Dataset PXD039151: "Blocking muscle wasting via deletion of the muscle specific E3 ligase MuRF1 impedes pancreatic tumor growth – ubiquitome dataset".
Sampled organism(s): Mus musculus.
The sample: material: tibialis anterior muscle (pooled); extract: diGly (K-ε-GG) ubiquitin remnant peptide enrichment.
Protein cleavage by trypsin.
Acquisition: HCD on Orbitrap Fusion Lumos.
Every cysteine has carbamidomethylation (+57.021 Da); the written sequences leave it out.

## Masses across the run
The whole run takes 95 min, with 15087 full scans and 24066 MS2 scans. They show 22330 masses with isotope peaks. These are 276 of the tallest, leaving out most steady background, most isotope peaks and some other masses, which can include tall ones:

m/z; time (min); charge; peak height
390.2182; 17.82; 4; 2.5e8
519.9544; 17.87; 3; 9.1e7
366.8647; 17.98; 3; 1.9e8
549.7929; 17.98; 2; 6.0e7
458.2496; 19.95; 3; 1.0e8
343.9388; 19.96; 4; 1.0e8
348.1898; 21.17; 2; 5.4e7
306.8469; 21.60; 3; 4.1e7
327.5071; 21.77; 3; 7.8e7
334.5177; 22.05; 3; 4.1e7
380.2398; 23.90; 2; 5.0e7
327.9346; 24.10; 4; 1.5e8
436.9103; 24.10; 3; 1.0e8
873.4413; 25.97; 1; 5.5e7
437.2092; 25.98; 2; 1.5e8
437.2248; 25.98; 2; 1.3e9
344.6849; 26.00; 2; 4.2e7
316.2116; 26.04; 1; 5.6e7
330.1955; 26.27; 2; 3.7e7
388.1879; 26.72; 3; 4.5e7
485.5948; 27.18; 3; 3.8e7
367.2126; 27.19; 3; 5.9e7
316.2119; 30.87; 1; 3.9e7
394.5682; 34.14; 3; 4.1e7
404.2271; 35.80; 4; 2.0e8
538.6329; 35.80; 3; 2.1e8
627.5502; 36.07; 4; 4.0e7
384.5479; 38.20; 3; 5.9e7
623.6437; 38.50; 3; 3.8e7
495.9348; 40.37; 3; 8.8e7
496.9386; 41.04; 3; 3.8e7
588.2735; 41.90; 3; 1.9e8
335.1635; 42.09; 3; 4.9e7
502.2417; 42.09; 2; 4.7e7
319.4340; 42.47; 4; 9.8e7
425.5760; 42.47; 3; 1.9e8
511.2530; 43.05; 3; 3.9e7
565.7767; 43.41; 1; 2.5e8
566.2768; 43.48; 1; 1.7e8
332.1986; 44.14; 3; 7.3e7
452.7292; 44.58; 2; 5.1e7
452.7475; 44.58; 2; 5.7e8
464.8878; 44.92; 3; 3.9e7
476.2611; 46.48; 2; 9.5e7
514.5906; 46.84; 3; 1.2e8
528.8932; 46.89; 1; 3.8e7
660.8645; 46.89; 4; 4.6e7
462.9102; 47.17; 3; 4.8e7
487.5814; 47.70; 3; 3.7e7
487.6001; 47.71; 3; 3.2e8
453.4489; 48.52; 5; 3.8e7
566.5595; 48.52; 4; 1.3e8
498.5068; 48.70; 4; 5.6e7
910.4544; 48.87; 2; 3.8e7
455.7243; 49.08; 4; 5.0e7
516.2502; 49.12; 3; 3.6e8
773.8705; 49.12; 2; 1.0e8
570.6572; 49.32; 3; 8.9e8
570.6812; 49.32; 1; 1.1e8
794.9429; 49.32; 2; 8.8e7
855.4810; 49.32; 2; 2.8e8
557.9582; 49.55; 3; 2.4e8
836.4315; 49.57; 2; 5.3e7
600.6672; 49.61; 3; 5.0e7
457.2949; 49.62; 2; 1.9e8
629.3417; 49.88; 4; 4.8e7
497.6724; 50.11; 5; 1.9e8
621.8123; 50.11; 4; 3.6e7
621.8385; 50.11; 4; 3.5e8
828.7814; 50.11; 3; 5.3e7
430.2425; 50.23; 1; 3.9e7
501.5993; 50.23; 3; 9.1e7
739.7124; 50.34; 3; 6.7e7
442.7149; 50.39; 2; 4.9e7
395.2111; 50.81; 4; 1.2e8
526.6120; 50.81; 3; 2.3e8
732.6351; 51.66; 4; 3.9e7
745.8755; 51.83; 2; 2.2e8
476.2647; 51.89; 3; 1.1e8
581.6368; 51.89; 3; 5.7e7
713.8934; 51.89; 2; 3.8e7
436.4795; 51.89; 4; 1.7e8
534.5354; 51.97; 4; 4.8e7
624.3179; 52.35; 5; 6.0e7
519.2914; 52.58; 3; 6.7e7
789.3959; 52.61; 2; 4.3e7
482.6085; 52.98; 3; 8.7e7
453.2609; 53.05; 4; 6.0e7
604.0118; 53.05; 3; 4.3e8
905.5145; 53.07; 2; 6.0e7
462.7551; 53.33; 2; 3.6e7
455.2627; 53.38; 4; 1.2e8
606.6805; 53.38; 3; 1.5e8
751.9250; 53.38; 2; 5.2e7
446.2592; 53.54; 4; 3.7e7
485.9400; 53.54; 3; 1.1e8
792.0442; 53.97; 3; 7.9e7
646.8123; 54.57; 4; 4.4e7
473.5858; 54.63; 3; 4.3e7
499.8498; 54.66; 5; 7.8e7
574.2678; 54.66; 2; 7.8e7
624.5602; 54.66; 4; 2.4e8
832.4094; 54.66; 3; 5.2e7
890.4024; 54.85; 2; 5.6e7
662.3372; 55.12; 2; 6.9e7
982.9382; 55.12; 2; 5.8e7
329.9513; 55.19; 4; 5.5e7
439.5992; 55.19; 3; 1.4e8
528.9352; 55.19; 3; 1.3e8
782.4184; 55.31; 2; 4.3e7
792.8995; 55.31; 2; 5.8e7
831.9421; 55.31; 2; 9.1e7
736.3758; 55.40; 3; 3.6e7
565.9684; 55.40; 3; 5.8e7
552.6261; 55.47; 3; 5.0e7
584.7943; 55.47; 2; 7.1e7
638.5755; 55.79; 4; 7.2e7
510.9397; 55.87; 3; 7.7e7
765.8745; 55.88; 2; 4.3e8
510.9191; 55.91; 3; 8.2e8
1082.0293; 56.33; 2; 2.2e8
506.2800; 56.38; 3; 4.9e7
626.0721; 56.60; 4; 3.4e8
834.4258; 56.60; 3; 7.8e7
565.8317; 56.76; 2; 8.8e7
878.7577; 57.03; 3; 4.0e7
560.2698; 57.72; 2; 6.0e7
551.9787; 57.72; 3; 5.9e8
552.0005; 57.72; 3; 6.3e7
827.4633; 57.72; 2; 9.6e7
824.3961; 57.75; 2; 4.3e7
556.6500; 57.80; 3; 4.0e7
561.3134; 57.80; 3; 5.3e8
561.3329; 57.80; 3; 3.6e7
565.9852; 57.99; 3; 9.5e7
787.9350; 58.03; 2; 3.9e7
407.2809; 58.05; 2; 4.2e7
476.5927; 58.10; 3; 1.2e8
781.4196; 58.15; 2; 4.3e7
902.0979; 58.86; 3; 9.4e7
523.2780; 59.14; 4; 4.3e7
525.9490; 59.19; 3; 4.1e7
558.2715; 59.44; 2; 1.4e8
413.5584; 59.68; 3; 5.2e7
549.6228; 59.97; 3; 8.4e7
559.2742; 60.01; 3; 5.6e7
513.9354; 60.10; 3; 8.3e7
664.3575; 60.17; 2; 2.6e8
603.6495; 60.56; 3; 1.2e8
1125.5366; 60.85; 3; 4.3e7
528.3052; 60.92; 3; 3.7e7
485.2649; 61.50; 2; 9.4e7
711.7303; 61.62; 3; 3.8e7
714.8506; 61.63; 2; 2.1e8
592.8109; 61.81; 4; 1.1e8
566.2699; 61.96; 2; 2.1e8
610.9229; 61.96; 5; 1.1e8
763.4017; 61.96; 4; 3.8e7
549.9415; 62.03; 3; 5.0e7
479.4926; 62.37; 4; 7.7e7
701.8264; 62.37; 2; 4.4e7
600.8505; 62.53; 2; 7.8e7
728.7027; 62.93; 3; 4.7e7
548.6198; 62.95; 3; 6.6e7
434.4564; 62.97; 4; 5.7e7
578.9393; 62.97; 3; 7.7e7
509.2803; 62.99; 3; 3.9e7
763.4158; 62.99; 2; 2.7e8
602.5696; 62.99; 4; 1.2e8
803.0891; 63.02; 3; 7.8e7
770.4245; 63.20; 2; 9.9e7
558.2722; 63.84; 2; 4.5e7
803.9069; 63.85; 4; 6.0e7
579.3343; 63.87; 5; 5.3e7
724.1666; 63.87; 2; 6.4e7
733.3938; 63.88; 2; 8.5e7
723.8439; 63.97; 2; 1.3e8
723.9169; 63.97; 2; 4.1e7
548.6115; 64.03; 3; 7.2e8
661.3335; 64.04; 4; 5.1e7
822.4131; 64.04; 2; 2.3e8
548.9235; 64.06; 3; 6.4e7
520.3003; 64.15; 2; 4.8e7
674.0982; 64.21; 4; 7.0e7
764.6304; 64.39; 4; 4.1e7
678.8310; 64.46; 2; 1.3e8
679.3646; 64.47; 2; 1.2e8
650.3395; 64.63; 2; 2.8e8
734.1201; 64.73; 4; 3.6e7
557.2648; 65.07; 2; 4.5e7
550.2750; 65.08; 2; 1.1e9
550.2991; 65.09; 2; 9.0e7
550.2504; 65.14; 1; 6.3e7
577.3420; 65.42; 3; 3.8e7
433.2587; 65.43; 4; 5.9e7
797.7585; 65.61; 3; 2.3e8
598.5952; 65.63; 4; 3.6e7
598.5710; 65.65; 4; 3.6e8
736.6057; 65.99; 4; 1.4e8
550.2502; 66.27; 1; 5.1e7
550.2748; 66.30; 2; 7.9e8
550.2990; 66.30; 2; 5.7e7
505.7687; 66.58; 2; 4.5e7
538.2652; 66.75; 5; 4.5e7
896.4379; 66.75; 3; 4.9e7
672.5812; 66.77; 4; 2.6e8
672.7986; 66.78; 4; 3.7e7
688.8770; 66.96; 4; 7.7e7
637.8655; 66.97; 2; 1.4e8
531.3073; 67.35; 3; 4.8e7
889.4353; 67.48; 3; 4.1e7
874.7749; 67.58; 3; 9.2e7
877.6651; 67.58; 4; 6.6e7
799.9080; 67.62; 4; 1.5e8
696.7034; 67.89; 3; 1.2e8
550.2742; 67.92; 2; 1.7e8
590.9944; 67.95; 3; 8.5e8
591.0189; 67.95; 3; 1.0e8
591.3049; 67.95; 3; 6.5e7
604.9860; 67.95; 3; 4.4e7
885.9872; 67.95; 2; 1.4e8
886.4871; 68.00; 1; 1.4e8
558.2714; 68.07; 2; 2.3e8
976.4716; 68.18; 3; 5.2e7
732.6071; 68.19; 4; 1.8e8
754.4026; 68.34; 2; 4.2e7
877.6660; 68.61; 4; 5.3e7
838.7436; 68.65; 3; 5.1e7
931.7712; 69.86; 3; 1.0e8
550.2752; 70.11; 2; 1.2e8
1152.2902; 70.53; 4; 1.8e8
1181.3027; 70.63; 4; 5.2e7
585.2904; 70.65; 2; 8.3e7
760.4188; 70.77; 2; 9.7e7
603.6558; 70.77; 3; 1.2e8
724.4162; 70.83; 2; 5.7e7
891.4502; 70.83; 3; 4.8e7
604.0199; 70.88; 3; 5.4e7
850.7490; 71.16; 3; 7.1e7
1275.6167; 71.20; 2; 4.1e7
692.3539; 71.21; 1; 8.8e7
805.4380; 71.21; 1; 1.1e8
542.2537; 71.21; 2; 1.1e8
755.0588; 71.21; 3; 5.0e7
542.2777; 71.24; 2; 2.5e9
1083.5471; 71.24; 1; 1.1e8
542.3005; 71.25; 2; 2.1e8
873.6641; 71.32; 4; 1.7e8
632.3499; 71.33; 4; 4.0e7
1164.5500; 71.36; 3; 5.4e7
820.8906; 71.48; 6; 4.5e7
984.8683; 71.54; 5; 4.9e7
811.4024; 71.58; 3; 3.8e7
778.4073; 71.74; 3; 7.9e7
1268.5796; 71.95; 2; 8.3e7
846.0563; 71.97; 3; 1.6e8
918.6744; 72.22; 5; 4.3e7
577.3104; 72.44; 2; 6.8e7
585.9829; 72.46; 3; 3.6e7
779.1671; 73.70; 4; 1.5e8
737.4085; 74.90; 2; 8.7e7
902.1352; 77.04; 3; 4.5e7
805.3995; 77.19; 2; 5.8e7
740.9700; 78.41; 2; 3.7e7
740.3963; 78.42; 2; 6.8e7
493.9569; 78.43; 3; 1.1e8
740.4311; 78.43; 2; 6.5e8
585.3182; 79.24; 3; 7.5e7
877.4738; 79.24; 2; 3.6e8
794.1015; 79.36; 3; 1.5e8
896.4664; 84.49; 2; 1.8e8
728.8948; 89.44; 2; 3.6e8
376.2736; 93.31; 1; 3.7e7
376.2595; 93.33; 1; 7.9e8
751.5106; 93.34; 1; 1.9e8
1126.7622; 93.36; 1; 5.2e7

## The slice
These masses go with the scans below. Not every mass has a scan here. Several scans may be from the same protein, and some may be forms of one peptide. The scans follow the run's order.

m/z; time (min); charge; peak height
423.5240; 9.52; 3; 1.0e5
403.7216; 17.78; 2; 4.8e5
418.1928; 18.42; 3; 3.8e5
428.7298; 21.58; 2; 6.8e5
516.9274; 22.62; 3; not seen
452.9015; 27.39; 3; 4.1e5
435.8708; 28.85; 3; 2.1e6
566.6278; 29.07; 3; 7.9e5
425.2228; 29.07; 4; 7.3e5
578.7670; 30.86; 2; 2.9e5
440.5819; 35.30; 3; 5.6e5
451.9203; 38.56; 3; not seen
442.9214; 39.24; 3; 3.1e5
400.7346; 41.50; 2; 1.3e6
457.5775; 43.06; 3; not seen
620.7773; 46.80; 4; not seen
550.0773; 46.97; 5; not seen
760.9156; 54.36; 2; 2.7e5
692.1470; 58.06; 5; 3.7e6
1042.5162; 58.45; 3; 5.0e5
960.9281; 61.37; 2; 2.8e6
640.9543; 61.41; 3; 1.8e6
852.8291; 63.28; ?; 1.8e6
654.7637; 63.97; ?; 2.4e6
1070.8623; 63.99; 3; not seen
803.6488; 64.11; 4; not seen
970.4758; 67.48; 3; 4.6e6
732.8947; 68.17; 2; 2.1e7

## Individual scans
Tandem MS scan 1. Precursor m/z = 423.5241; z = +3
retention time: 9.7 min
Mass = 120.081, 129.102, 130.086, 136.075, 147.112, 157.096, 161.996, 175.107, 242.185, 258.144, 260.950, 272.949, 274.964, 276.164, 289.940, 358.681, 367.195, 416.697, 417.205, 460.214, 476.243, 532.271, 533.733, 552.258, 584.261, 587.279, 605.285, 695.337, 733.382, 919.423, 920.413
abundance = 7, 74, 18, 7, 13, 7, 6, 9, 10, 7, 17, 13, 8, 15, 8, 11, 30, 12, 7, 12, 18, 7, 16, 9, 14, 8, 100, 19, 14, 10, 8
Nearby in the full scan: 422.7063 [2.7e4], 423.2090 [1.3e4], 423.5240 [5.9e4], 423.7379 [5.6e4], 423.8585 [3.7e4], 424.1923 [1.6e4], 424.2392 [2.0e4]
Potential peptides:
  TTM[Oxidation]SHYQQEK (99%)
Annotation: 147.11 [y1], 532.27 [y4], 695.34 [y5], 416.70 [y6^2+], 919.42 [y7], 460.21 [y7^2+], 533.73 [y8^2+], 584.26 [y9^2+], 129.10 [y1-H2O], 130.09 [y1-NH3], 258.14 [y2-H2O], 552.26 [y9-CH4SO^2+], 175.11 [a2], 136.08 [imm Y]

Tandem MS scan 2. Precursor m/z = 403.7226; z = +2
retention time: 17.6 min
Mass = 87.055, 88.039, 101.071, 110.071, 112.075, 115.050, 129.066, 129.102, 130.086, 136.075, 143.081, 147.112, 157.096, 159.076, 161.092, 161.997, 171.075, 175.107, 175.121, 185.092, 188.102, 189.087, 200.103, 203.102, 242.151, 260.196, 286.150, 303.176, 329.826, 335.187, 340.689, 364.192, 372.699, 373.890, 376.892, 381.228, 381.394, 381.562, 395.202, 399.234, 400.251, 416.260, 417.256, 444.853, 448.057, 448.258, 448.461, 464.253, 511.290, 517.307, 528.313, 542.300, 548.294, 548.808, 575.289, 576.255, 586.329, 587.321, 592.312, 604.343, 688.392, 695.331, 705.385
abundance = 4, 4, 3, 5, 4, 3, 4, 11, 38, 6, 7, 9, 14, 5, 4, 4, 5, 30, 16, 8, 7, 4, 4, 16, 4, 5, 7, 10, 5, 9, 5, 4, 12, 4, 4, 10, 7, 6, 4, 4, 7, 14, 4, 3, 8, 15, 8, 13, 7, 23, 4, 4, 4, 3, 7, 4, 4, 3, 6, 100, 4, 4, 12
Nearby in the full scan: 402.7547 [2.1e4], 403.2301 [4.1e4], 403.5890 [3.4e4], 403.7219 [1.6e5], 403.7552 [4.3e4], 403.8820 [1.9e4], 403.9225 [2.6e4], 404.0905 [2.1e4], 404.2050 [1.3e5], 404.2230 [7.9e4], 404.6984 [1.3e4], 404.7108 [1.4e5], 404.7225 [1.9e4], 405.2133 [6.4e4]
Potential peptides:
  TTSTLQR (99%)
Annotation: 175.12 [y1], 303.18 [y2], 416.26 [y3], 517.31 [y4], 604.34 [y5], 705.39 [y6], 203.10 [b2], 286.15 [y2-NH3], 399.23 [y3-NH3], 586.33 [y5-H2O], 185.09 [b2-H2O], 175.11 [a2], 161.09 [int TS-CO], 171.08 [int TS-H2O], 189.09 [int TS], 242.15 [int LQ], 101.07 [imm Q]

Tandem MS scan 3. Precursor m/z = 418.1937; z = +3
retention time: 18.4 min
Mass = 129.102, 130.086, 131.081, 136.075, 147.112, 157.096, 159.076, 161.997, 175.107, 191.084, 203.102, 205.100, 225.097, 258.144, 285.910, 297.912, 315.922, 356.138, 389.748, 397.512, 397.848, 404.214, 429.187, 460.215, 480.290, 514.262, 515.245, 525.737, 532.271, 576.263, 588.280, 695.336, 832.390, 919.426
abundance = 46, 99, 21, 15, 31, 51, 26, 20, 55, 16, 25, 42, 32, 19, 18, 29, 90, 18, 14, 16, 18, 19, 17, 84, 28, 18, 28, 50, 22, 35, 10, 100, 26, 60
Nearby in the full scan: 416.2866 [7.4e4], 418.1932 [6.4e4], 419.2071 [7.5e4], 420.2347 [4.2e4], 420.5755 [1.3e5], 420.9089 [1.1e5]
Relative to scan 1, the neutral mass is about 15.99 Da lighter. Recurring here: scan 1's y1, y4, y5, y7 and y7^2+. Shifted by that mass, divided by the ion's charge: scan 1's y8^2+ to 525.74, y9^2+ to 576.26.
Potential peptides:
  TTMSHYQQEK (99%)
Annotation: 147.11 [y1], 404.21 [y3], 532.27 [y4], 695.34 [y5], 832.39 [y6], 919.43 [y7], 460.22 [y7^2+], 525.74 [y8^2+], 576.26 [y9^2+], 203.10 [b2], 129.10 [y1-H2O], 130.09 [y1-NH3], 258.14 [y2-H2O], 514.26 [y4-H2O], 515.25 [y4-NH3], 175.11 [a2], 225.10 [int SH], 356.14 [int MSH], 429.19 [int HYQ], 136.08 [imm Y]

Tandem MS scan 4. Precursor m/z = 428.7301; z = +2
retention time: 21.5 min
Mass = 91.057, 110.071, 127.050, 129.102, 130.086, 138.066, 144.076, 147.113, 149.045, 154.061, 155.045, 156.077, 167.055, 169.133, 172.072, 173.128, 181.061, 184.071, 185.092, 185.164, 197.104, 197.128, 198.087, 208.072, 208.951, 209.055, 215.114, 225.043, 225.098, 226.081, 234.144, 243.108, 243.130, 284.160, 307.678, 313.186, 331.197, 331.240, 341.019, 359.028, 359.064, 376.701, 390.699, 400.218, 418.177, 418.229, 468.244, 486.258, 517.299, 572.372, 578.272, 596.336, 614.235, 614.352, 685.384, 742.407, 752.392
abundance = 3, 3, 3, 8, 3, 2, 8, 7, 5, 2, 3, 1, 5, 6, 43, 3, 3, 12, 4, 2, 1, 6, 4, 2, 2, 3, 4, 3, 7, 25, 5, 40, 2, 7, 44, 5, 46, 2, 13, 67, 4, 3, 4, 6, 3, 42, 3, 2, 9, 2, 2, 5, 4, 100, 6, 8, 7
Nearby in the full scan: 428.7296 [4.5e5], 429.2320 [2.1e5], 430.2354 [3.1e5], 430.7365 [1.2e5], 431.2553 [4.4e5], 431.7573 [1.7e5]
Potential peptides:
  NGAPVSPSK (99%)
Annotation: 147.11 [y1], 234.14 [y2], 331.20 [y3], 418.23 [y4], 517.30 [y5], 614.35 [y6], 307.68 [y6^2+], 685.38 [y7], 742.41 [y8], 172.07 [b2], 243.11 [b3], 129.10 [y1-H2O], 130.09 [y1-NH3], 313.19 [y3-H2O], 400.22 [y4-H2O], 596.34 [y6-H2O], 154.06 [b2-H2O], 155.05 [b2-NH3], 225.10 [b3-H2O], 226.08 [b3-NH3], 144.08 [a2], 215.11 [a3], 169.13 [int PV-CO], 185.09 [int SP], 197.13 [int PV], 284.16 [int PVS], 468.24 [int PVSPS]

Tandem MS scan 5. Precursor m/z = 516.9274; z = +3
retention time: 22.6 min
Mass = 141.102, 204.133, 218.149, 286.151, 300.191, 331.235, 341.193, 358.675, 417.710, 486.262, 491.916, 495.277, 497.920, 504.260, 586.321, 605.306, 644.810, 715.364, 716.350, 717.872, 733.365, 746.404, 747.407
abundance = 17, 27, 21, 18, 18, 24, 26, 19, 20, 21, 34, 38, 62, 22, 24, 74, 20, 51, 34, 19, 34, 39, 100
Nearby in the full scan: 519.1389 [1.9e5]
Potential peptides:
  K[GG]TLEETQTYHGK (99%)
Annotation: 204.13 [y2], 341.19 [y3], 504.26 [y4], 605.31 [y5], 733.37 [y6], 417.71 [y7^2+], 586.32 [b4], 715.36 [b5], 358.68 [y6-NH3^2+], 644.81 [y11-H2O^2+]

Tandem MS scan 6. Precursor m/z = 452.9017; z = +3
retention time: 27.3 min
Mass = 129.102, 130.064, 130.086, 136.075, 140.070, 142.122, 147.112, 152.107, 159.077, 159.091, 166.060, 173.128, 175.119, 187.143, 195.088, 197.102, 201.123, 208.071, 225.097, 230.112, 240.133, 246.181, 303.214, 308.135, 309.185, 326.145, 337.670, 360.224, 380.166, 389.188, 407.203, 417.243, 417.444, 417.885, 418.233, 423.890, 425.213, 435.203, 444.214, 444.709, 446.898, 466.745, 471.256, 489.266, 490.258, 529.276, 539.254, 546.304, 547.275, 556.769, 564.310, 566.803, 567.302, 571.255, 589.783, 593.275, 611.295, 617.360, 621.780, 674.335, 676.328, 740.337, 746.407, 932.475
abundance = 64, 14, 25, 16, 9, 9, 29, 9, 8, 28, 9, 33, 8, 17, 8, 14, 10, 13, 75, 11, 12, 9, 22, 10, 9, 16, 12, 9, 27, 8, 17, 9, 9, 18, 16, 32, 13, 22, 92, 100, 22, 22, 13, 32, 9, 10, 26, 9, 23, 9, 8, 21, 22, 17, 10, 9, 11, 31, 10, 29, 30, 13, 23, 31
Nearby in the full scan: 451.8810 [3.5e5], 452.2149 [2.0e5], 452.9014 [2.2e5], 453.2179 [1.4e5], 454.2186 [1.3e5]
Potential peptides:
  SHTVWEKENVK (99%)
Annotation: 147.11 [y1], 246.18 [y2], 360.22 [y3], 489.27 [y4], 617.36 [y5], 309.19 [y5^2+], 746.41 [y6], 932.48 [y7], 466.75 [y7^2+], 566.80 [y9^2+], 423.89 [y10^3+], 225.10 [b2], 326.15 [b3], 425.21 [b4], 611.30 [b5], 740.34 [b6], 129.10 [y1-H2O], 130.09 [y1-NH3], 471.26 [y4-H2O], 308.14 [b3-H2O], 407.20 [b4-H2O], 593.28 [b5-H2O], 197.10 [a2], 446.90 [p-H2O^3+], 159.09 [imm W], 567.30 [y9^2+ 13C]

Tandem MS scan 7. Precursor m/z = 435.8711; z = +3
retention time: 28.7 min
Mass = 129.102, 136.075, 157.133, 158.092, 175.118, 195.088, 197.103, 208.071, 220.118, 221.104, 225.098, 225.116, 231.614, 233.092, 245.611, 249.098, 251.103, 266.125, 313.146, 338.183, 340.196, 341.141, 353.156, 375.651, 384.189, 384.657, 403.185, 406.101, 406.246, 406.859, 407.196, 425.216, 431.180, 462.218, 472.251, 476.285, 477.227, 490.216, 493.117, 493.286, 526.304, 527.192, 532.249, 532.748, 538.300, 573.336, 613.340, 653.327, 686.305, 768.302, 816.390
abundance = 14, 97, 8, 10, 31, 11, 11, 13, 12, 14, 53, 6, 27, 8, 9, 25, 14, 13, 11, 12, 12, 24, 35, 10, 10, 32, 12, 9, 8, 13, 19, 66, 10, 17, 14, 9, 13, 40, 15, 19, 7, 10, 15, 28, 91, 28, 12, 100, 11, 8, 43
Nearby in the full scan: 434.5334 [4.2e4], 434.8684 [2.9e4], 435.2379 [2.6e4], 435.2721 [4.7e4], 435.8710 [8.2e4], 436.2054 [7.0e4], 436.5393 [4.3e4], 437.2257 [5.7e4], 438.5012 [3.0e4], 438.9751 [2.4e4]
Potential peptides:
  SHQHYDLSYR (99%)
Annotation: 175.12 [y1], 338.18 [y2], 425.22 [y3], 538.30 [y4], 653.33 [y5], 816.39 [y6], 477.23 [y7^2+], 406.86 [y9^3+], 225.10 [b2], 353.16 [b3], 490.22 [b4], 245.61 [b4^2+], 768.30 [b6], 384.66 [b6^2+], 158.09 [y1-NH3], 532.25 [y8-H2O^2+], 532.75 [y8-NH3^2+], 375.65 [b6-H2O^2+], 197.10 [a2], 462.22 [a4], 233.09 [int SY-H2O], 251.10 [int SY], 266.13 [int HQ], 403.19 [int HQH], 136.08 [imm Y], 407.20 [y9^3+ 13C]

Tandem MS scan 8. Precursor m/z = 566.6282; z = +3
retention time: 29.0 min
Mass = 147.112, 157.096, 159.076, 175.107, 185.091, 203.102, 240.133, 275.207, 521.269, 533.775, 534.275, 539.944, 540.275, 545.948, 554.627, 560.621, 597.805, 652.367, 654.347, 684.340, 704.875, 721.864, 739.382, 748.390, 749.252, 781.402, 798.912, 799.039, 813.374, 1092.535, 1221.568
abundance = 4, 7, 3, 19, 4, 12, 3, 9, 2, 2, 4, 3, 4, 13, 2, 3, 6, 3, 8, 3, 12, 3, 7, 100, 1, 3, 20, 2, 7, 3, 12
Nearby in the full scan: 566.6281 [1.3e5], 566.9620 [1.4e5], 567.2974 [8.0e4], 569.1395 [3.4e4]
Potential peptides:
  TTSTLQREETFEKK (99%)
Annotation: 147.11 [y1], 275.21 [y2], 652.37 [y5], 781.40 [y6], 533.78 [y8^2+], 597.81 [y9^2+], 654.35 [y10^2+], 704.88 [y11^2+], 748.39 [y12^2+], 798.91 [y13^2+], 203.10 [b2], 739.38 [y12-H2O^2+], 185.09 [b2-H2O], 175.11 [a2], 560.62 [p-H2O^3+]

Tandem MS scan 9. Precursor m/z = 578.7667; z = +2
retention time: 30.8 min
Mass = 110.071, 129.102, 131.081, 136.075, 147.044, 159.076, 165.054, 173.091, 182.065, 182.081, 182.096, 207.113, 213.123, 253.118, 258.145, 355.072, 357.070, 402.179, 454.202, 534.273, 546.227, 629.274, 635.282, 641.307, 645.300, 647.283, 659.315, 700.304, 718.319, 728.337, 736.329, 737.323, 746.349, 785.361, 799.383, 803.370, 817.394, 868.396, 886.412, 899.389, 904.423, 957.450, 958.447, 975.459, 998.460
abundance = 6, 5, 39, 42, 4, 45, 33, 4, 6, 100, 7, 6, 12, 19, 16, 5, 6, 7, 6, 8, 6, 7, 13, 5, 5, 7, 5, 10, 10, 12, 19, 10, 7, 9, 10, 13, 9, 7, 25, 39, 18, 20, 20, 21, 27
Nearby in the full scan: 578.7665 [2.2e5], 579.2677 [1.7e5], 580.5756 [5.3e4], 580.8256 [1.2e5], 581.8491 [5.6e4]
Potential peptides:
  SAVYTHGSTAY (98%)
Annotation: 182.08 [y1], 253.12 [y2], 635.28 [y6], 736.33 [y7], 899.39 [y8], 998.46 [y9], 159.08 [b2], 258.15 [b3], 659.32 [b6], 803.37 [b8], 904.42 [b9], 975.46 [b10], 718.32 [y7-H2O], 641.31 [b6-H2O], 785.36 [b8-H2O], 886.41 [b9-H2O], 957.45 [b10-H2O], 131.08 [a2], 173.09 [int TA], 402.18 [int YTH], 110.07 [imm H], 136.08 [imm Y], 958.45 [b10-H2O 13C]

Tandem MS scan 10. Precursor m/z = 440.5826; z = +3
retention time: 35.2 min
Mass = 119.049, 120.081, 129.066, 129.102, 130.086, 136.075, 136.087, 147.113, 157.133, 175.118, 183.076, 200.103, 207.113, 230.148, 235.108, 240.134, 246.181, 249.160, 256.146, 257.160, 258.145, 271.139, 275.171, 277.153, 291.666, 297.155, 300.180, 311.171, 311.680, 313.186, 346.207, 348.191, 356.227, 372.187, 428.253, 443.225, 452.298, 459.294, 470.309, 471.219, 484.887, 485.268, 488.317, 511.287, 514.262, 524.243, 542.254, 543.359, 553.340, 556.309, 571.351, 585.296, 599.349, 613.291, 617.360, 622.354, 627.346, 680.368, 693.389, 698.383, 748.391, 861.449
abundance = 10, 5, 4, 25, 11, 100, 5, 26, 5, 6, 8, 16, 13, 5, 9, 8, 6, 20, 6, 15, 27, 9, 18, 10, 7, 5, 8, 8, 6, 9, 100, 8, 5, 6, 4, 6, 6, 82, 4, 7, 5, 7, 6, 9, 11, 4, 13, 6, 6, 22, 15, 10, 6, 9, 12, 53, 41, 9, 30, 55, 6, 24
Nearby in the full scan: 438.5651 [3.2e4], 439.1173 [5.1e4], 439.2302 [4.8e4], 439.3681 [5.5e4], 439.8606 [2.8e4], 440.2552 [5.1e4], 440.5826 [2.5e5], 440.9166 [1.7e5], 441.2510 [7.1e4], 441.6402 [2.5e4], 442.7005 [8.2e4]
Potential peptides:
  IK[GG]EAAAYIAQK (99%)
Annotation: 147.11 [y1], 275.17 [y2], 346.21 [y3], 459.29 [y4], 230.15 [y4^2+], 622.35 [y5], 311.68 [y5^2+], 693.39 [y6], 356.23 [b2], 485.27 [b3], 556.31 [b4], 627.35 [b5], 698.38 [b6], 861.45 [b7], 129.10 [y1-H2O], 130.09 [y1-NH3], 257.16 [y2-H2O], 258.15 [y2-NH3], 680.37 [b6-H2O], 599.35 [a5], 200.10 [int AQ], 207.11 [int AY-CO], 235.11 [int AY], 249.16 [int YI-CO], 277.15 [int YI], 313.19 [int IAQ], 348.19 [int AYI], 372.19 [int K[GG]E], 443.23 [int K[GG]EA], 514.26 [int K[GG]EAA], 136.08 [imm Y]

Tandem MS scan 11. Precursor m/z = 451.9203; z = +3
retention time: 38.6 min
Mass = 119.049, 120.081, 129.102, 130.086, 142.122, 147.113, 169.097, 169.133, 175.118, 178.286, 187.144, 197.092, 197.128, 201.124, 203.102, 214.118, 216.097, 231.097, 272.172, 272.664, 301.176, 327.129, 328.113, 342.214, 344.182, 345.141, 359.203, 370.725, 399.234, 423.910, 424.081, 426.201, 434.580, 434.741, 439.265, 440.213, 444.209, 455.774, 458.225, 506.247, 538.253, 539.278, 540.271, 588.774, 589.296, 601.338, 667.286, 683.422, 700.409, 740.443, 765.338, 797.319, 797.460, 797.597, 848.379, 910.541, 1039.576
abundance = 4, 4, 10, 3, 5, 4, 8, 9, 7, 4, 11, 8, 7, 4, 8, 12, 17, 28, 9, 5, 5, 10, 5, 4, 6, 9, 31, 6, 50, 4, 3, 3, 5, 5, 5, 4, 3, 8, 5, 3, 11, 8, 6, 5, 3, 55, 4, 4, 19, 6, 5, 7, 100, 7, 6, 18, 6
Potential peptides:
  VNTELPVK[GG]SPR (99%)
Annotation: 175.12 [y1], 272.17 [y2], 359.20 [y3], 601.34 [y4], 301.18 [y4^2+], 700.41 [y5], 797.46 [y6], 399.23 [y6^2+], 910.54 [y7], 455.77 [y7^2+], 1039.58 [y8], 214.12 [b2], 444.21 [b4], 197.09 [b2-NH3], 426.20 [b4-H2O], 539.28 [b5-H2O], 540.27 [b5-NH3], 169.13 [int PV-CO], 197.13 [int PV], 203.10 [int TE-CO], 216.10 [int NT], 231.10 [int TE], 327.13 [int NTE-H2O], 342.21 [int VK[GG]], 344.18 [int TEL], 345.14 [int NTE], 439.27 [int PVK[GG]], 458.23 [int NTEL]

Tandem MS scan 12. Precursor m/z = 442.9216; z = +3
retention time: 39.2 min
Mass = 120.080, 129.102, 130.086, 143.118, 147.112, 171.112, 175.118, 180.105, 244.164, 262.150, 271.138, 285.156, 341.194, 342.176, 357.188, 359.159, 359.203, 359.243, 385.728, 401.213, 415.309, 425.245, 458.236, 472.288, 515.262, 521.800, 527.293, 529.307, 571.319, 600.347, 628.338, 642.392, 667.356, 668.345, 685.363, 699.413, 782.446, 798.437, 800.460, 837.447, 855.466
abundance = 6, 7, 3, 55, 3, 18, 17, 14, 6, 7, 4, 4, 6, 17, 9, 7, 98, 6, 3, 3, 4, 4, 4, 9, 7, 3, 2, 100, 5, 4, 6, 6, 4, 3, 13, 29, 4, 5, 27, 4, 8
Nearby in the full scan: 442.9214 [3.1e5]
Potential peptides:
  AVNK[GG]TGIGLPSR (99%)
Annotation: 175.12 [y1], 262.15 [y2], 359.20 [y3], 180.11 [y3^2+], 472.29 [y4], 529.31 [y5], 642.39 [y6], 699.41 [y7], 800.46 [y8], 521.80 [y9^2+], 171.11 [b2], 285.16 [b3], 527.29 [b4], 628.34 [b5], 685.36 [b6], 798.44 [b7], 855.47 [b8], 341.19 [y3-H2O], 342.18 [y3-NH3], 782.45 [y8-H2O], 667.36 [b6-H2O], 837.45 [b8-H2O], 143.12 [a2], 600.35 [a5], 357.19 [int NK[GG]], 401.21 [int K[GG]TG], 458.24 [int NK[GG]T]

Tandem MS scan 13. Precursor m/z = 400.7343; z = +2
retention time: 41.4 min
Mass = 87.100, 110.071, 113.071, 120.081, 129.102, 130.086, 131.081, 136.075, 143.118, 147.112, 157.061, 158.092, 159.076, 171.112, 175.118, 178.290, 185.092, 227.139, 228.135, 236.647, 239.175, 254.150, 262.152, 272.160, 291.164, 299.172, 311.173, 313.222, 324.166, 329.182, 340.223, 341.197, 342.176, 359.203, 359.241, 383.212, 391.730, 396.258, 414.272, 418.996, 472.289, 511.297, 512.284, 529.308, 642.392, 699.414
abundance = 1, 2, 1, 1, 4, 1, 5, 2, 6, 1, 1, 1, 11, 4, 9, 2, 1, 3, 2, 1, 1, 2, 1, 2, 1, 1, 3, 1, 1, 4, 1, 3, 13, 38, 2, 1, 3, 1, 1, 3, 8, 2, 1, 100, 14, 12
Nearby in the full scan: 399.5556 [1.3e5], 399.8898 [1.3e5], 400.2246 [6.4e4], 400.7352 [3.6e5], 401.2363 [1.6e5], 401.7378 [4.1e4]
Relative to scan 12, the neutral mass is about 526.29 Da lighter. Recurring here: that scan's y1, y2, y3, y4, y5, y6 and y7. Shifted by that mass: that scan's b6 to 159.08 (b2 here), b8 to 329.18 (b4 here).
Potential peptides:
  TGIGLPSR (99%)
Annotation: 175.12 [y1], 262.15 [y2], 359.20 [y3], 472.29 [y4], 236.65 [y4^2+], 529.31 [y5], 642.39 [y6], 699.41 [y7], 159.08 [b2], 272.16 [b3], 329.18 [b4], 158.09 [y1-NH3], 341.20 [y3-H2O], 342.18 [y3-NH3], 228.14 [y4-NH3^2+], 511.30 [y5-H2O], 512.28 [y5-NH3], 254.15 [b3-H2O], 311.17 [b4-H2O], 131.08 [a2], 391.73 [p-H2O^2+], 143.12 [int GI-CO], 171.11 [int GI], 185.09 [int PS]

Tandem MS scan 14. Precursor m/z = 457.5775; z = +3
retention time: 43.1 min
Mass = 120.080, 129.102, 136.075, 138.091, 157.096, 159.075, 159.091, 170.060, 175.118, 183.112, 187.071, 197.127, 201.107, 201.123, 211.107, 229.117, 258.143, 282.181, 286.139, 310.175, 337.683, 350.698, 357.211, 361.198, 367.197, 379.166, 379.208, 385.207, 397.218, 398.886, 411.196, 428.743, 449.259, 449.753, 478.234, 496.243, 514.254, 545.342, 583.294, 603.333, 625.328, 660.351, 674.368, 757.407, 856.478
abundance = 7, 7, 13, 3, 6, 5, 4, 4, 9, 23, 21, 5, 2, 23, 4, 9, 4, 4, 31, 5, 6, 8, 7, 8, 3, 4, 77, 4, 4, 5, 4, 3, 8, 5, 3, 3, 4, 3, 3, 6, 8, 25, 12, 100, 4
Potential peptides:
  EVVGEVPGK[GG]WR picked at isotope +1 (90%)
Annotation: 175.12 [y1], 361.20 [y2], 603.33 [y3], 660.35 [y4], 757.41 [y5], 379.21 [y5^2+], 856.48 [y6], 428.74 [y6^2+], 229.12 [b2], 385.21 [b4], 514.25 [b5], 211.11 [b2-H2O], 310.18 [b3-H2O], 367.20 [b4-H2O], 496.24 [b5-H2O], 201.12 [a2], 357.21 [a4], 129.10 [int VG-CO], 157.10 [int VG], 159.08 [int GE-CO], 187.07 [int GE], 197.13 [int VP], 286.14 [int VGE], 397.22 [int PGK[GG]], 583.29 [int PGK[GG]W], 159.09 [imm W]

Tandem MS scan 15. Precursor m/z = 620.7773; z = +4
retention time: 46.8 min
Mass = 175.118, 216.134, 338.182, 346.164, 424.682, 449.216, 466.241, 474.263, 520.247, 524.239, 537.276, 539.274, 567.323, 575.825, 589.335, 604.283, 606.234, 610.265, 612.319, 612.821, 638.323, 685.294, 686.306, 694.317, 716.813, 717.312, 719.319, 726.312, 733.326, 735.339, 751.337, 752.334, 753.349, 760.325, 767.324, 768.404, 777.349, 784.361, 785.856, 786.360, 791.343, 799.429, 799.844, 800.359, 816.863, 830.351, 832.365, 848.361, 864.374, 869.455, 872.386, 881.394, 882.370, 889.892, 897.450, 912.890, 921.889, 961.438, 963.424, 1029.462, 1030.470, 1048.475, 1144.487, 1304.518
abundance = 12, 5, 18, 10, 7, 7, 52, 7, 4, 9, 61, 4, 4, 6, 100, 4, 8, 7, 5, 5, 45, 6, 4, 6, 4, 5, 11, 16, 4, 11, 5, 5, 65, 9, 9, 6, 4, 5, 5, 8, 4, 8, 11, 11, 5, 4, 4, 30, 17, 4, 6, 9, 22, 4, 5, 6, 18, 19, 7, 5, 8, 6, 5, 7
Potential peptides:
  YGM[Oxidation]HTLEISKCDFEDTAQYR (99%)
Annotation: 175.12 [y1], 338.18 [y2], 466.24 [y3], 537.28 [y4], 638.32 [y5], 753.35 [y6], 1029.46 [y8], 1144.49 [y9], 1304.52 [y10], 716.81 [y11^2+], 760.33 [y12^2+], 816.86 [y13^2+], 881.39 [y14^2+], 606.23 [b5], 719.32 [b6], 848.36 [b7], 424.68 [b7^2+], 961.44 [b8], 1048.48 [b9], 726.31 [b12^2+], 799.84 [b13^2+], 864.37 [b14^2+], 921.89 [b15^2+], 449.22 [y3-NH3], 520.25 [y4-NH3], 735.34 [y6-H2O], 872.39 [y14-H2O^2+], 784.36 [b7-CH4SO], 830.35 [b7-H2O], 897.45 [b8-CH4SO], 1030.47 [b9-H2O], 717.31 [b12-H2O^2+], 791.34 [b13-NH3^2+], 912.89 [b15-H2O^2+], 216.13 [int SK]

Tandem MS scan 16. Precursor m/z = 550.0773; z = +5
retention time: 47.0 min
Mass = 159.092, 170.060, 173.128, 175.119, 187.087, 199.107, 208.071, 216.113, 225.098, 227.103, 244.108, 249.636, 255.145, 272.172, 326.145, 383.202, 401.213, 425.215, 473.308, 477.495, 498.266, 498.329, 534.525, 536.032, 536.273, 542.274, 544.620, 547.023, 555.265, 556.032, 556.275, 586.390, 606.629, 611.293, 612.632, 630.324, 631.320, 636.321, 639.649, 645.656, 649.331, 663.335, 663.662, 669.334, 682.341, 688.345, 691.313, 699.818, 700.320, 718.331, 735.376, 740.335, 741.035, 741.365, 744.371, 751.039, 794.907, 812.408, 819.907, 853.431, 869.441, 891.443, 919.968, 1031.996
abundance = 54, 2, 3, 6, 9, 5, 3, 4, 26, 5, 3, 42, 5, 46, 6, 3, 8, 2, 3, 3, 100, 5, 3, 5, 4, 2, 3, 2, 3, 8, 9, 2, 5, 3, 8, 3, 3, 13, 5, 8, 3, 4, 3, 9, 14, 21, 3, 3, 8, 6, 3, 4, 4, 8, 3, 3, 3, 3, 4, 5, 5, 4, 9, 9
Against scan 6, the neutral mass is about 1389.67 Da heavier. Recurring here: scan 6's b2, b3, b4, b5 and b6.
Potential peptides:
  SHTVWEKENVKLHCSVAGWPEPR (99%)
Annotation: 175.12 [y1], 272.17 [y2], 401.21 [y3], 498.27 [y4], 249.64 [y4^2+], 741.37 [y6], 812.41 [y7], 225.10 [b2], 326.15 [b3], 425.22 [b4], 611.29 [b5], 740.34 [b6], 794.91 [b13^2+], 612.63 [b15^3+], 645.66 [b16^3+], 669.33 [b17^3+], 688.35 [b18^3+], 255.15 [y2-NH3], 383.20 [y3-H2O], 199.11 [int PE-CO], 216.11 [int GW-CO], 227.10 [int PE], 244.11 [int GW], 159.09 [imm W]

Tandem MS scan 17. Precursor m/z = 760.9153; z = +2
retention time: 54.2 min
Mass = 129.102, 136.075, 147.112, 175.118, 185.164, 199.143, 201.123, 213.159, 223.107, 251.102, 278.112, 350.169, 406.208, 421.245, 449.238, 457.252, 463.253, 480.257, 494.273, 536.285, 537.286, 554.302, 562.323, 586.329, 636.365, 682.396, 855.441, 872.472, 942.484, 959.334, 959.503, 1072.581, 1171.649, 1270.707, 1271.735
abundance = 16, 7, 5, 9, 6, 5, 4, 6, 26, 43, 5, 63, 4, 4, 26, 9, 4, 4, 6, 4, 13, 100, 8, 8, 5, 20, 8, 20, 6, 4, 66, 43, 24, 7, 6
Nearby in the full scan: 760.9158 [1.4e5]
Potential peptides:
  SYVVLSW[Trp->Kynurenin]KPPGQR (90%)
Annotation: 175.12 [y1], 457.25 [y4], 554.30 [y5], 682.40 [y6], 872.47 [y7], 959.50 [y8], 480.26 [y8^2+], 1072.58 [y9], 1171.65 [y10], 586.33 [y10^2+], 1270.71 [y11], 251.10 [b2], 350.17 [b3], 449.24 [b4], 562.32 [b5], 855.44 [y7-NH3], 942.48 [y8-NH3], 223.11 [a2], 421.25 [a4], 185.16 [int VL-CO], 199.14 [int VV], 201.12 [int LS], 213.16 [int VL], 278.11 [int SW[Trp->Kynurenin]], 406.21 [int SW[Trp->Kynurenin]K], 136.08 [imm Y]

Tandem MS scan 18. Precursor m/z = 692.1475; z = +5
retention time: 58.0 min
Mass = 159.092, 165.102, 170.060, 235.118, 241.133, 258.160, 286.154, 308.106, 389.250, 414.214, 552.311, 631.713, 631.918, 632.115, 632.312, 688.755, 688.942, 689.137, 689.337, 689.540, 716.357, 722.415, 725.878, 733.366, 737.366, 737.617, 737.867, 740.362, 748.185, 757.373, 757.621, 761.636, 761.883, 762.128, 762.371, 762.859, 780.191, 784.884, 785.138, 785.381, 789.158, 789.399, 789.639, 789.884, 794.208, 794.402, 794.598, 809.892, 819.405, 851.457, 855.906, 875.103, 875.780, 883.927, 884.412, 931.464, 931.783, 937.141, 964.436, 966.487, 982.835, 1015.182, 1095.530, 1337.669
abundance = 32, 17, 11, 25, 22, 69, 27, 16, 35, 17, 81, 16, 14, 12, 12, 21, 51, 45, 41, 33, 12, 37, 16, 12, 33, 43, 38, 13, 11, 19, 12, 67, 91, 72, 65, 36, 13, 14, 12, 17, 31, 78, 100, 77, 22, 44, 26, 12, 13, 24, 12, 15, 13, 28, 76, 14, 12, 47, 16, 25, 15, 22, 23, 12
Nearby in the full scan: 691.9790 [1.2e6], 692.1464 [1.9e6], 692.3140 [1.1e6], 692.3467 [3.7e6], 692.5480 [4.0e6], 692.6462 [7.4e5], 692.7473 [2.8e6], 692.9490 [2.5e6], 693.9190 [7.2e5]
Potential peptides:
  WVQPHWSGDRATLTFSHLNKEDEGLYTIR (99%)
Annotation: 389.25 [y3], 552.31 [y4], 722.42 [y6], 851.46 [y7], 966.49 [y8], 1095.53 [y9], 1337.67 [y11], 725.88 [y12^2+], 794.40 [y13^2+], 875.10 [y23^3+], 937.14 [y24^3+], 982.84 [y25^3+], 1015.18 [y26^3+], 286.15 [b2], 414.21 [b3], 809.89 [b14-NH3^2+], 258.16 [a2], 688.76 [p-NH3^5+], 159.09 [imm W]

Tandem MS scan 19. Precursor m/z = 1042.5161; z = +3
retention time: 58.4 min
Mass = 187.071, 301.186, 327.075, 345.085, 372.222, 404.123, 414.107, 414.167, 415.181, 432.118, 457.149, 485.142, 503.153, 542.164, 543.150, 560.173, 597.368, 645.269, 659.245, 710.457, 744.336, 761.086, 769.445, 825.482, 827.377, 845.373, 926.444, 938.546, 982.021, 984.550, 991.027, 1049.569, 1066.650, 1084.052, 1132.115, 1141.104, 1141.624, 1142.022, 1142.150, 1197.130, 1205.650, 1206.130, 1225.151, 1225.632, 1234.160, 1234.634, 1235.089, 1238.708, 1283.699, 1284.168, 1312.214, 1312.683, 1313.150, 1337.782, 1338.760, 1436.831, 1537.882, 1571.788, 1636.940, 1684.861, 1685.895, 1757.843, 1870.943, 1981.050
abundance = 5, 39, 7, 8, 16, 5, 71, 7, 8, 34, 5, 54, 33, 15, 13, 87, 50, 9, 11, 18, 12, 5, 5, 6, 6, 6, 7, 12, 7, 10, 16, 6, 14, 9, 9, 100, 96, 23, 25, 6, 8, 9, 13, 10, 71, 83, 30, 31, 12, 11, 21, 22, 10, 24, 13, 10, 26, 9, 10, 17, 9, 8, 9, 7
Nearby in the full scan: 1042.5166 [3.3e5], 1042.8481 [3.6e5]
Potential peptides:
  CSN[Ammonia-loss]SAGVGEPSETTEVTVVGDKLDIPKAPGK (75%)
Annotation: 301.19 [y3], 372.22 [y4], 597.37 [y6], 710.46 [y7], 825.48 [y8], 1066.65 [y10], 1238.71 [y12], 1337.78 [y13], 1436.83 [y14], 1537.88 [y15], 769.45 [y15^2+], 1636.94 [y16], 984.55 [y19^2+], 1141.10 [y22^2+], 1205.65 [y23^2+], 1234.16 [y24^2+], 1283.70 [y25^2+], 1312.21 [y26^2+], 345.09 [b3], 432.12 [b4], 503.15 [b5], 560.17 [b6], 659.25 [b7], 1132.12 [y22-H2O^2+], 1197.13 [y23-NH3^2+], 1225.15 [y24-H2O^2+], 1225.63 [y24-NH3^2+], 327.08 [b3-H2O], 414.11 [b4-H2O], 485.14 [b5-H2O], 542.16 [b6-H2O], 543.15 [b6-NH3], 1142.02 [b23-H2O^2+], 404.12 [a4], 187.07 [int GE], 415.18 [int PSET], 645.27 [int PSETTE]

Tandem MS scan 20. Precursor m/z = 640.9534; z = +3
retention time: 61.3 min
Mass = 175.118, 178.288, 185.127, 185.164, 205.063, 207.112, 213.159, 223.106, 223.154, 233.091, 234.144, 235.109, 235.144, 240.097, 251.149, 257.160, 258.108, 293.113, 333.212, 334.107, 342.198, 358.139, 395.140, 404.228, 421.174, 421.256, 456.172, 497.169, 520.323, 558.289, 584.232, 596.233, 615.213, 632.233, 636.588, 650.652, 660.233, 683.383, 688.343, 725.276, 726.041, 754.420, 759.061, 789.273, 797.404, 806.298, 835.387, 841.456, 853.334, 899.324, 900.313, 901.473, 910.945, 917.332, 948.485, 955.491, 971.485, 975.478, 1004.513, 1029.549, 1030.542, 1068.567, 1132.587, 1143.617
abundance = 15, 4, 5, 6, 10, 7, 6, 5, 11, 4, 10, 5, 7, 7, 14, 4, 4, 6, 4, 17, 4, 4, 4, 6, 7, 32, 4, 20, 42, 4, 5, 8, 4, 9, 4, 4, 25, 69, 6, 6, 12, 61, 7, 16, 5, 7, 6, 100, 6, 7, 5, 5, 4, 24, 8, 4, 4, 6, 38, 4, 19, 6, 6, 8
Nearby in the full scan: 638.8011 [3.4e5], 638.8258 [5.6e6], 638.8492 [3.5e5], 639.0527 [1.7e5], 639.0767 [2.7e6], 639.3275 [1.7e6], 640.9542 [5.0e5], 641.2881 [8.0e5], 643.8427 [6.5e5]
Potential peptides:
  M[Oxidation]GEYYEQYSAYVFVR (99%)
Annotation: 175.12 [y1], 421.26 [y3], 520.32 [y4], 683.38 [y5], 342.20 [y5^2+], 754.42 [y6], 841.46 [y7], 1004.51 [y8], 1132.59 [y9], 205.06 [b2], 334.11 [b3], 497.17 [b4], 660.23 [b5], 789.27 [b6], 917.33 [b7], 257.16 [y2-NH3], 404.23 [y3-NH3], 596.23 [b5-CH4SO], 725.28 [b6-CH4SO], 853.33 [b7-CH4SO], 899.32 [b7-H2O], 900.31 [b7-NH3], 632.23 [a5], 207.11 [int AY-CO], 235.11 [int AY], 240.10 [int EQ-H2O], 258.11 [int EQ], 293.11 [int EY], 421.17 [int YEQ], 456.17 [int EYY], 584.23 [int YYEQ]

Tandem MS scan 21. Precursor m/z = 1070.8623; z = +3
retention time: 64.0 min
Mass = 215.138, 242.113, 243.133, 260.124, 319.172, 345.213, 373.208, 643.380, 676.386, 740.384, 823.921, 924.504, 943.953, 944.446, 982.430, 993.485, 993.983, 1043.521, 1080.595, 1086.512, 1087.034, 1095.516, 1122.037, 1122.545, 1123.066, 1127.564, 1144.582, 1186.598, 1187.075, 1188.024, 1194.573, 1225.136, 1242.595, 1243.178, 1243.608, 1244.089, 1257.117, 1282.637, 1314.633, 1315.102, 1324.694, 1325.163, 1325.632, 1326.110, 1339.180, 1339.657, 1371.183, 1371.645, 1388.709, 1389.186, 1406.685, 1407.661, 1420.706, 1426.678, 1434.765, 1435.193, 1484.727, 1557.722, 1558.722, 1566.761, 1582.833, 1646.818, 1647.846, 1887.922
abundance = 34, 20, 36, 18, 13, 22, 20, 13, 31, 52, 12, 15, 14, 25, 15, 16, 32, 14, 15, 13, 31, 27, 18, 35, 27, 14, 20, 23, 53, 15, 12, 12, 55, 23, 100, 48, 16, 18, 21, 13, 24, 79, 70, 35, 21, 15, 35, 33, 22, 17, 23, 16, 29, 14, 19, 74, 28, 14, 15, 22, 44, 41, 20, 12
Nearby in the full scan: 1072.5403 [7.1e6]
Potential peptides:
  ELVGYYIEASVVGSGKWEPCNNN[Deamidated]PVKGSR (35%)
  ELVGYYIEASVVGSGKWEPCNN[Deamidated]NPVKGSR (20%)
  ELVGYYIEASVVGSGKWEPCN[Deamidated]NNPVKGSR (20%)
  ELVGYYIEASVVGSGKWEPCNNNPVKGSR picked at isotope +1 (10%)
Deamidation and a 13C precursor both add about 1 Da.
Annotation, taking the likeliest candidate: 319.17 [y3], 1243.61 [y11], 1558.72 [y13], 944.45 [y17^2+], 993.98 [y18^2+], 1043.52 [y19^2+], 1087.03 [y20^2+], 1122.55 [y21^2+], 1187.08 [y22^2+], 1325.16 [y24^2+], 1406.69 [y25^2+], 1435.19 [y26^2+], 1484.73 [y27^2+], 243.13 [b2], 1426.68 [y26-NH3^2+], 215.14 [a2]

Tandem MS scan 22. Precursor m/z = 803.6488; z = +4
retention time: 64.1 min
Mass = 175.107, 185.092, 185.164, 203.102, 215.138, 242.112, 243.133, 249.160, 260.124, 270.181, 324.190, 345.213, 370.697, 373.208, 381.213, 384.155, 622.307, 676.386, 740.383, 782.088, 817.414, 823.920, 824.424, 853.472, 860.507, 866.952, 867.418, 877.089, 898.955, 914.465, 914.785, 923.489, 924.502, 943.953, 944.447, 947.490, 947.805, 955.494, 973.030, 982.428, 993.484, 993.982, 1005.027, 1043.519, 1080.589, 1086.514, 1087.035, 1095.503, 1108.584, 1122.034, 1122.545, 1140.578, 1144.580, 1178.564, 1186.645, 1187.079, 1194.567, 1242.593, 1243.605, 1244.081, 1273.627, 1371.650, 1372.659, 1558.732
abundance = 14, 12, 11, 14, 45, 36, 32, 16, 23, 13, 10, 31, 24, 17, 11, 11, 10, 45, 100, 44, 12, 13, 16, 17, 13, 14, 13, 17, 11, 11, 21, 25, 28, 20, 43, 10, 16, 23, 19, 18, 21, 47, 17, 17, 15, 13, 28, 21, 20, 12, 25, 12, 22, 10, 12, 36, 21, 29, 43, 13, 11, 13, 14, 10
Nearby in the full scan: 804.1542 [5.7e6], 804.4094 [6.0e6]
Potential peptides:
  ELVGYYIEASVVGSGKWEPCN[Deamidated]NNPVKGSR picked at isotope +1 (30%)
  ELVGYYIEASVVGSGKWEPCNN[Deamidated]NPVKGSR picked at isotope +1 (30%)
  ELVGYYIEASVVGSGKWEPCNNN[Deamidated]PVKGSR picked at isotope +1 (20%)
  ELVGYYIEASVVGSGKWEPCNNNPVKGSR picked at isotope +2 (10%)
Deamidation and a 13C precursor both add about 1 Da.
Annotation, taking the likeliest candidate: 215.14 [y6^3+], 1243.61 [y11], 622.31 [y11^2+], 1372.66 [y12], 1558.73 [y13], 944.45 [y17^2+], 993.98 [y18^2+], 1043.52 [y19^2+], 1087.04 [y20^2+], 1122.55 [y21^2+], 1187.08 [y22^2+], 243.13 [b2], 853.47 [y8-H2O], 1178.56 [y22-NH3^2+], 324.19 [b3-H2O], 381.21 [b4-H2O], 270.18 [int LVG]

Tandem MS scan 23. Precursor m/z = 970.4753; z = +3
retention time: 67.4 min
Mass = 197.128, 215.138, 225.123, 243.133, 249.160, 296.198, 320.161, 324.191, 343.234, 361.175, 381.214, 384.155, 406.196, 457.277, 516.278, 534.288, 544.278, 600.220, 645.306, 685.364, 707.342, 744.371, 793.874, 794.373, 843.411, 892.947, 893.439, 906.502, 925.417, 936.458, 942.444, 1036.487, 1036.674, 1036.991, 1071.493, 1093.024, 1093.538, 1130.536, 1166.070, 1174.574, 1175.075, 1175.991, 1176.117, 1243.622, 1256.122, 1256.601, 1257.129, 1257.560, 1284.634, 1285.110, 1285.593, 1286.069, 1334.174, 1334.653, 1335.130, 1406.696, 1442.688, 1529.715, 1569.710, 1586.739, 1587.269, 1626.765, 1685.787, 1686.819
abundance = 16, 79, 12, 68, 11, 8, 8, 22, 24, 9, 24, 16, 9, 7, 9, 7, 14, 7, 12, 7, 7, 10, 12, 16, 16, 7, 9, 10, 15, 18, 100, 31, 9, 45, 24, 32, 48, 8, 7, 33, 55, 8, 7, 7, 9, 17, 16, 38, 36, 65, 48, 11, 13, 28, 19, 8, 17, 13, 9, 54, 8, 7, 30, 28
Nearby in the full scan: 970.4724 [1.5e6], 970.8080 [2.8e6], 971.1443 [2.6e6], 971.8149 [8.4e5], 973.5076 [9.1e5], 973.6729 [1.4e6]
Potential peptides:
  ELVGYYIEASVVGSGKWEPCNNNPVK (99%)
Annotation: 343.23 [y3], 457.28 [y4], 685.36 [y6], 942.44 [y8], 1071.49 [y9], 1257.56 [y10], 1442.69 [y12], 1529.72 [y13], 1586.74 [y14], 793.87 [y14^2+], 1685.79 [y15], 843.41 [y15^2+], 892.95 [y16^2+], 936.46 [y17^2+], 1036.49 [y19^2+], 1093.02 [y20^2+], 1174.57 [y21^2+], 1256.12 [y22^2+], 1284.63 [y23^2+], 1334.17 [y24^2+], 243.13 [b2], 925.42 [y8-NH3], 1569.71 [y14-NH3], 1166.07 [y21-NH3^2+], 225.12 [b2-H2O], 324.19 [b3-H2O], 381.21 [b4-H2O], 544.28 [b5-H2O], 707.34 [b6-H2O], 215.14 [a2], 197.13 [int PV], 320.16 [int VGY], 384.16 [int GYY], 406.20 [int YIE], 600.22 [int PCNNN], 794.37 [y14^2+ 13C], 1036.99 [y19^2+ 13C], 1175.08 [y21^2+ 13C]

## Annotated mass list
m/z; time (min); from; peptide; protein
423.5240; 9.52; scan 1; TTM[Oxidation]SHYQQEK; Myom1
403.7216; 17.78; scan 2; TTSTLQR; Myom1
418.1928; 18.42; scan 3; TTMSHYQQEK; Myom1
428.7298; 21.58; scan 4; NGAPVSPSK; Myom1
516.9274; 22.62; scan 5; K[GG]TLEETQTYHGK; Myom1
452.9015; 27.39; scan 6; SHTVWEKENVK; Myom1
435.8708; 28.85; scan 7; SHQHYDLSYR; Myom1
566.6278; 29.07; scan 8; TTSTLQREETFEKK; Myom1
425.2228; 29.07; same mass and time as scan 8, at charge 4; TTSTLQREETFEKK; Myom1
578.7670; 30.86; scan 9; SAVYTHGSTAY; Myom1
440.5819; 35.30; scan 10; IK[GG]EAAAYIAQK; Myom1
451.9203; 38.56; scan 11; VNTELPVK[GG]SPR; Myom1
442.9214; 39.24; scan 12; AVNK[GG]TGIGLPSR; Myom1
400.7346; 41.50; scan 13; TGIGLPSR; Myom1
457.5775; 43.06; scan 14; EVVGEVPGK[GG]WR picked at isotope +1; Myom1
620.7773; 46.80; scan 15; YGM[Oxidation]HTLEISKCDFEDTAQYR; Myom1
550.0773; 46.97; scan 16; SHTVWEKENVKLHCSVAGWPEPR; Myom1
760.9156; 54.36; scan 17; SYVVLSW[Trp->Kynurenin]KPPGQR; Myom1
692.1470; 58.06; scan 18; WVQPHWSGDRATLTFSHLNKEDEGLYTIR; Myom1
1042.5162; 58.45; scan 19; CSN[Ammonia-loss]SAGVGEPSETTEVTVVGDKLDIPKAPGK (uncertain); Myom1, if the peptide is right
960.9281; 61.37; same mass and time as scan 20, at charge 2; M[Oxidation]GEYYEQYSAYVFVR; Myom1
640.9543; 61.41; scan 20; M[Oxidation]GEYYEQYSAYVFVR; Myom1
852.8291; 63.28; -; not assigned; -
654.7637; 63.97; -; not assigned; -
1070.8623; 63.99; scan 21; ELVGYYIEASVVGSGKWEPCNNN[Deamidated]PVKGSR (uncertain); Myom1
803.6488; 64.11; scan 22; ELVGYYIEASVVGSGKWEPCN[Deamidated]NNPVKGSR picked at isotope +1 (uncertain); Myom1
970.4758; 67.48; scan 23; ELVGYYIEASVVGSGKWEPCNNNPVK; Myom1
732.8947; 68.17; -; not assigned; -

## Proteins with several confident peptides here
- Scans 1, 2, 3, 4, 5, 6, 7, 8, 9, 10, 11, 12, 13, 14, 15, 16, 17, 18, 20, 21, 22 and 23: 20 peptides of Myomesin-1 (Myom1, Q62234). These scans cover residues 9-18, 24-33, 36-46, 170-180, 207-220, 237-248, 266-288, 313-332, 426-463, 466-480, 566-577, 632-644, 666-676, 747-775 and 956-966 of its 1667 residues. Scan 19 may belong here too.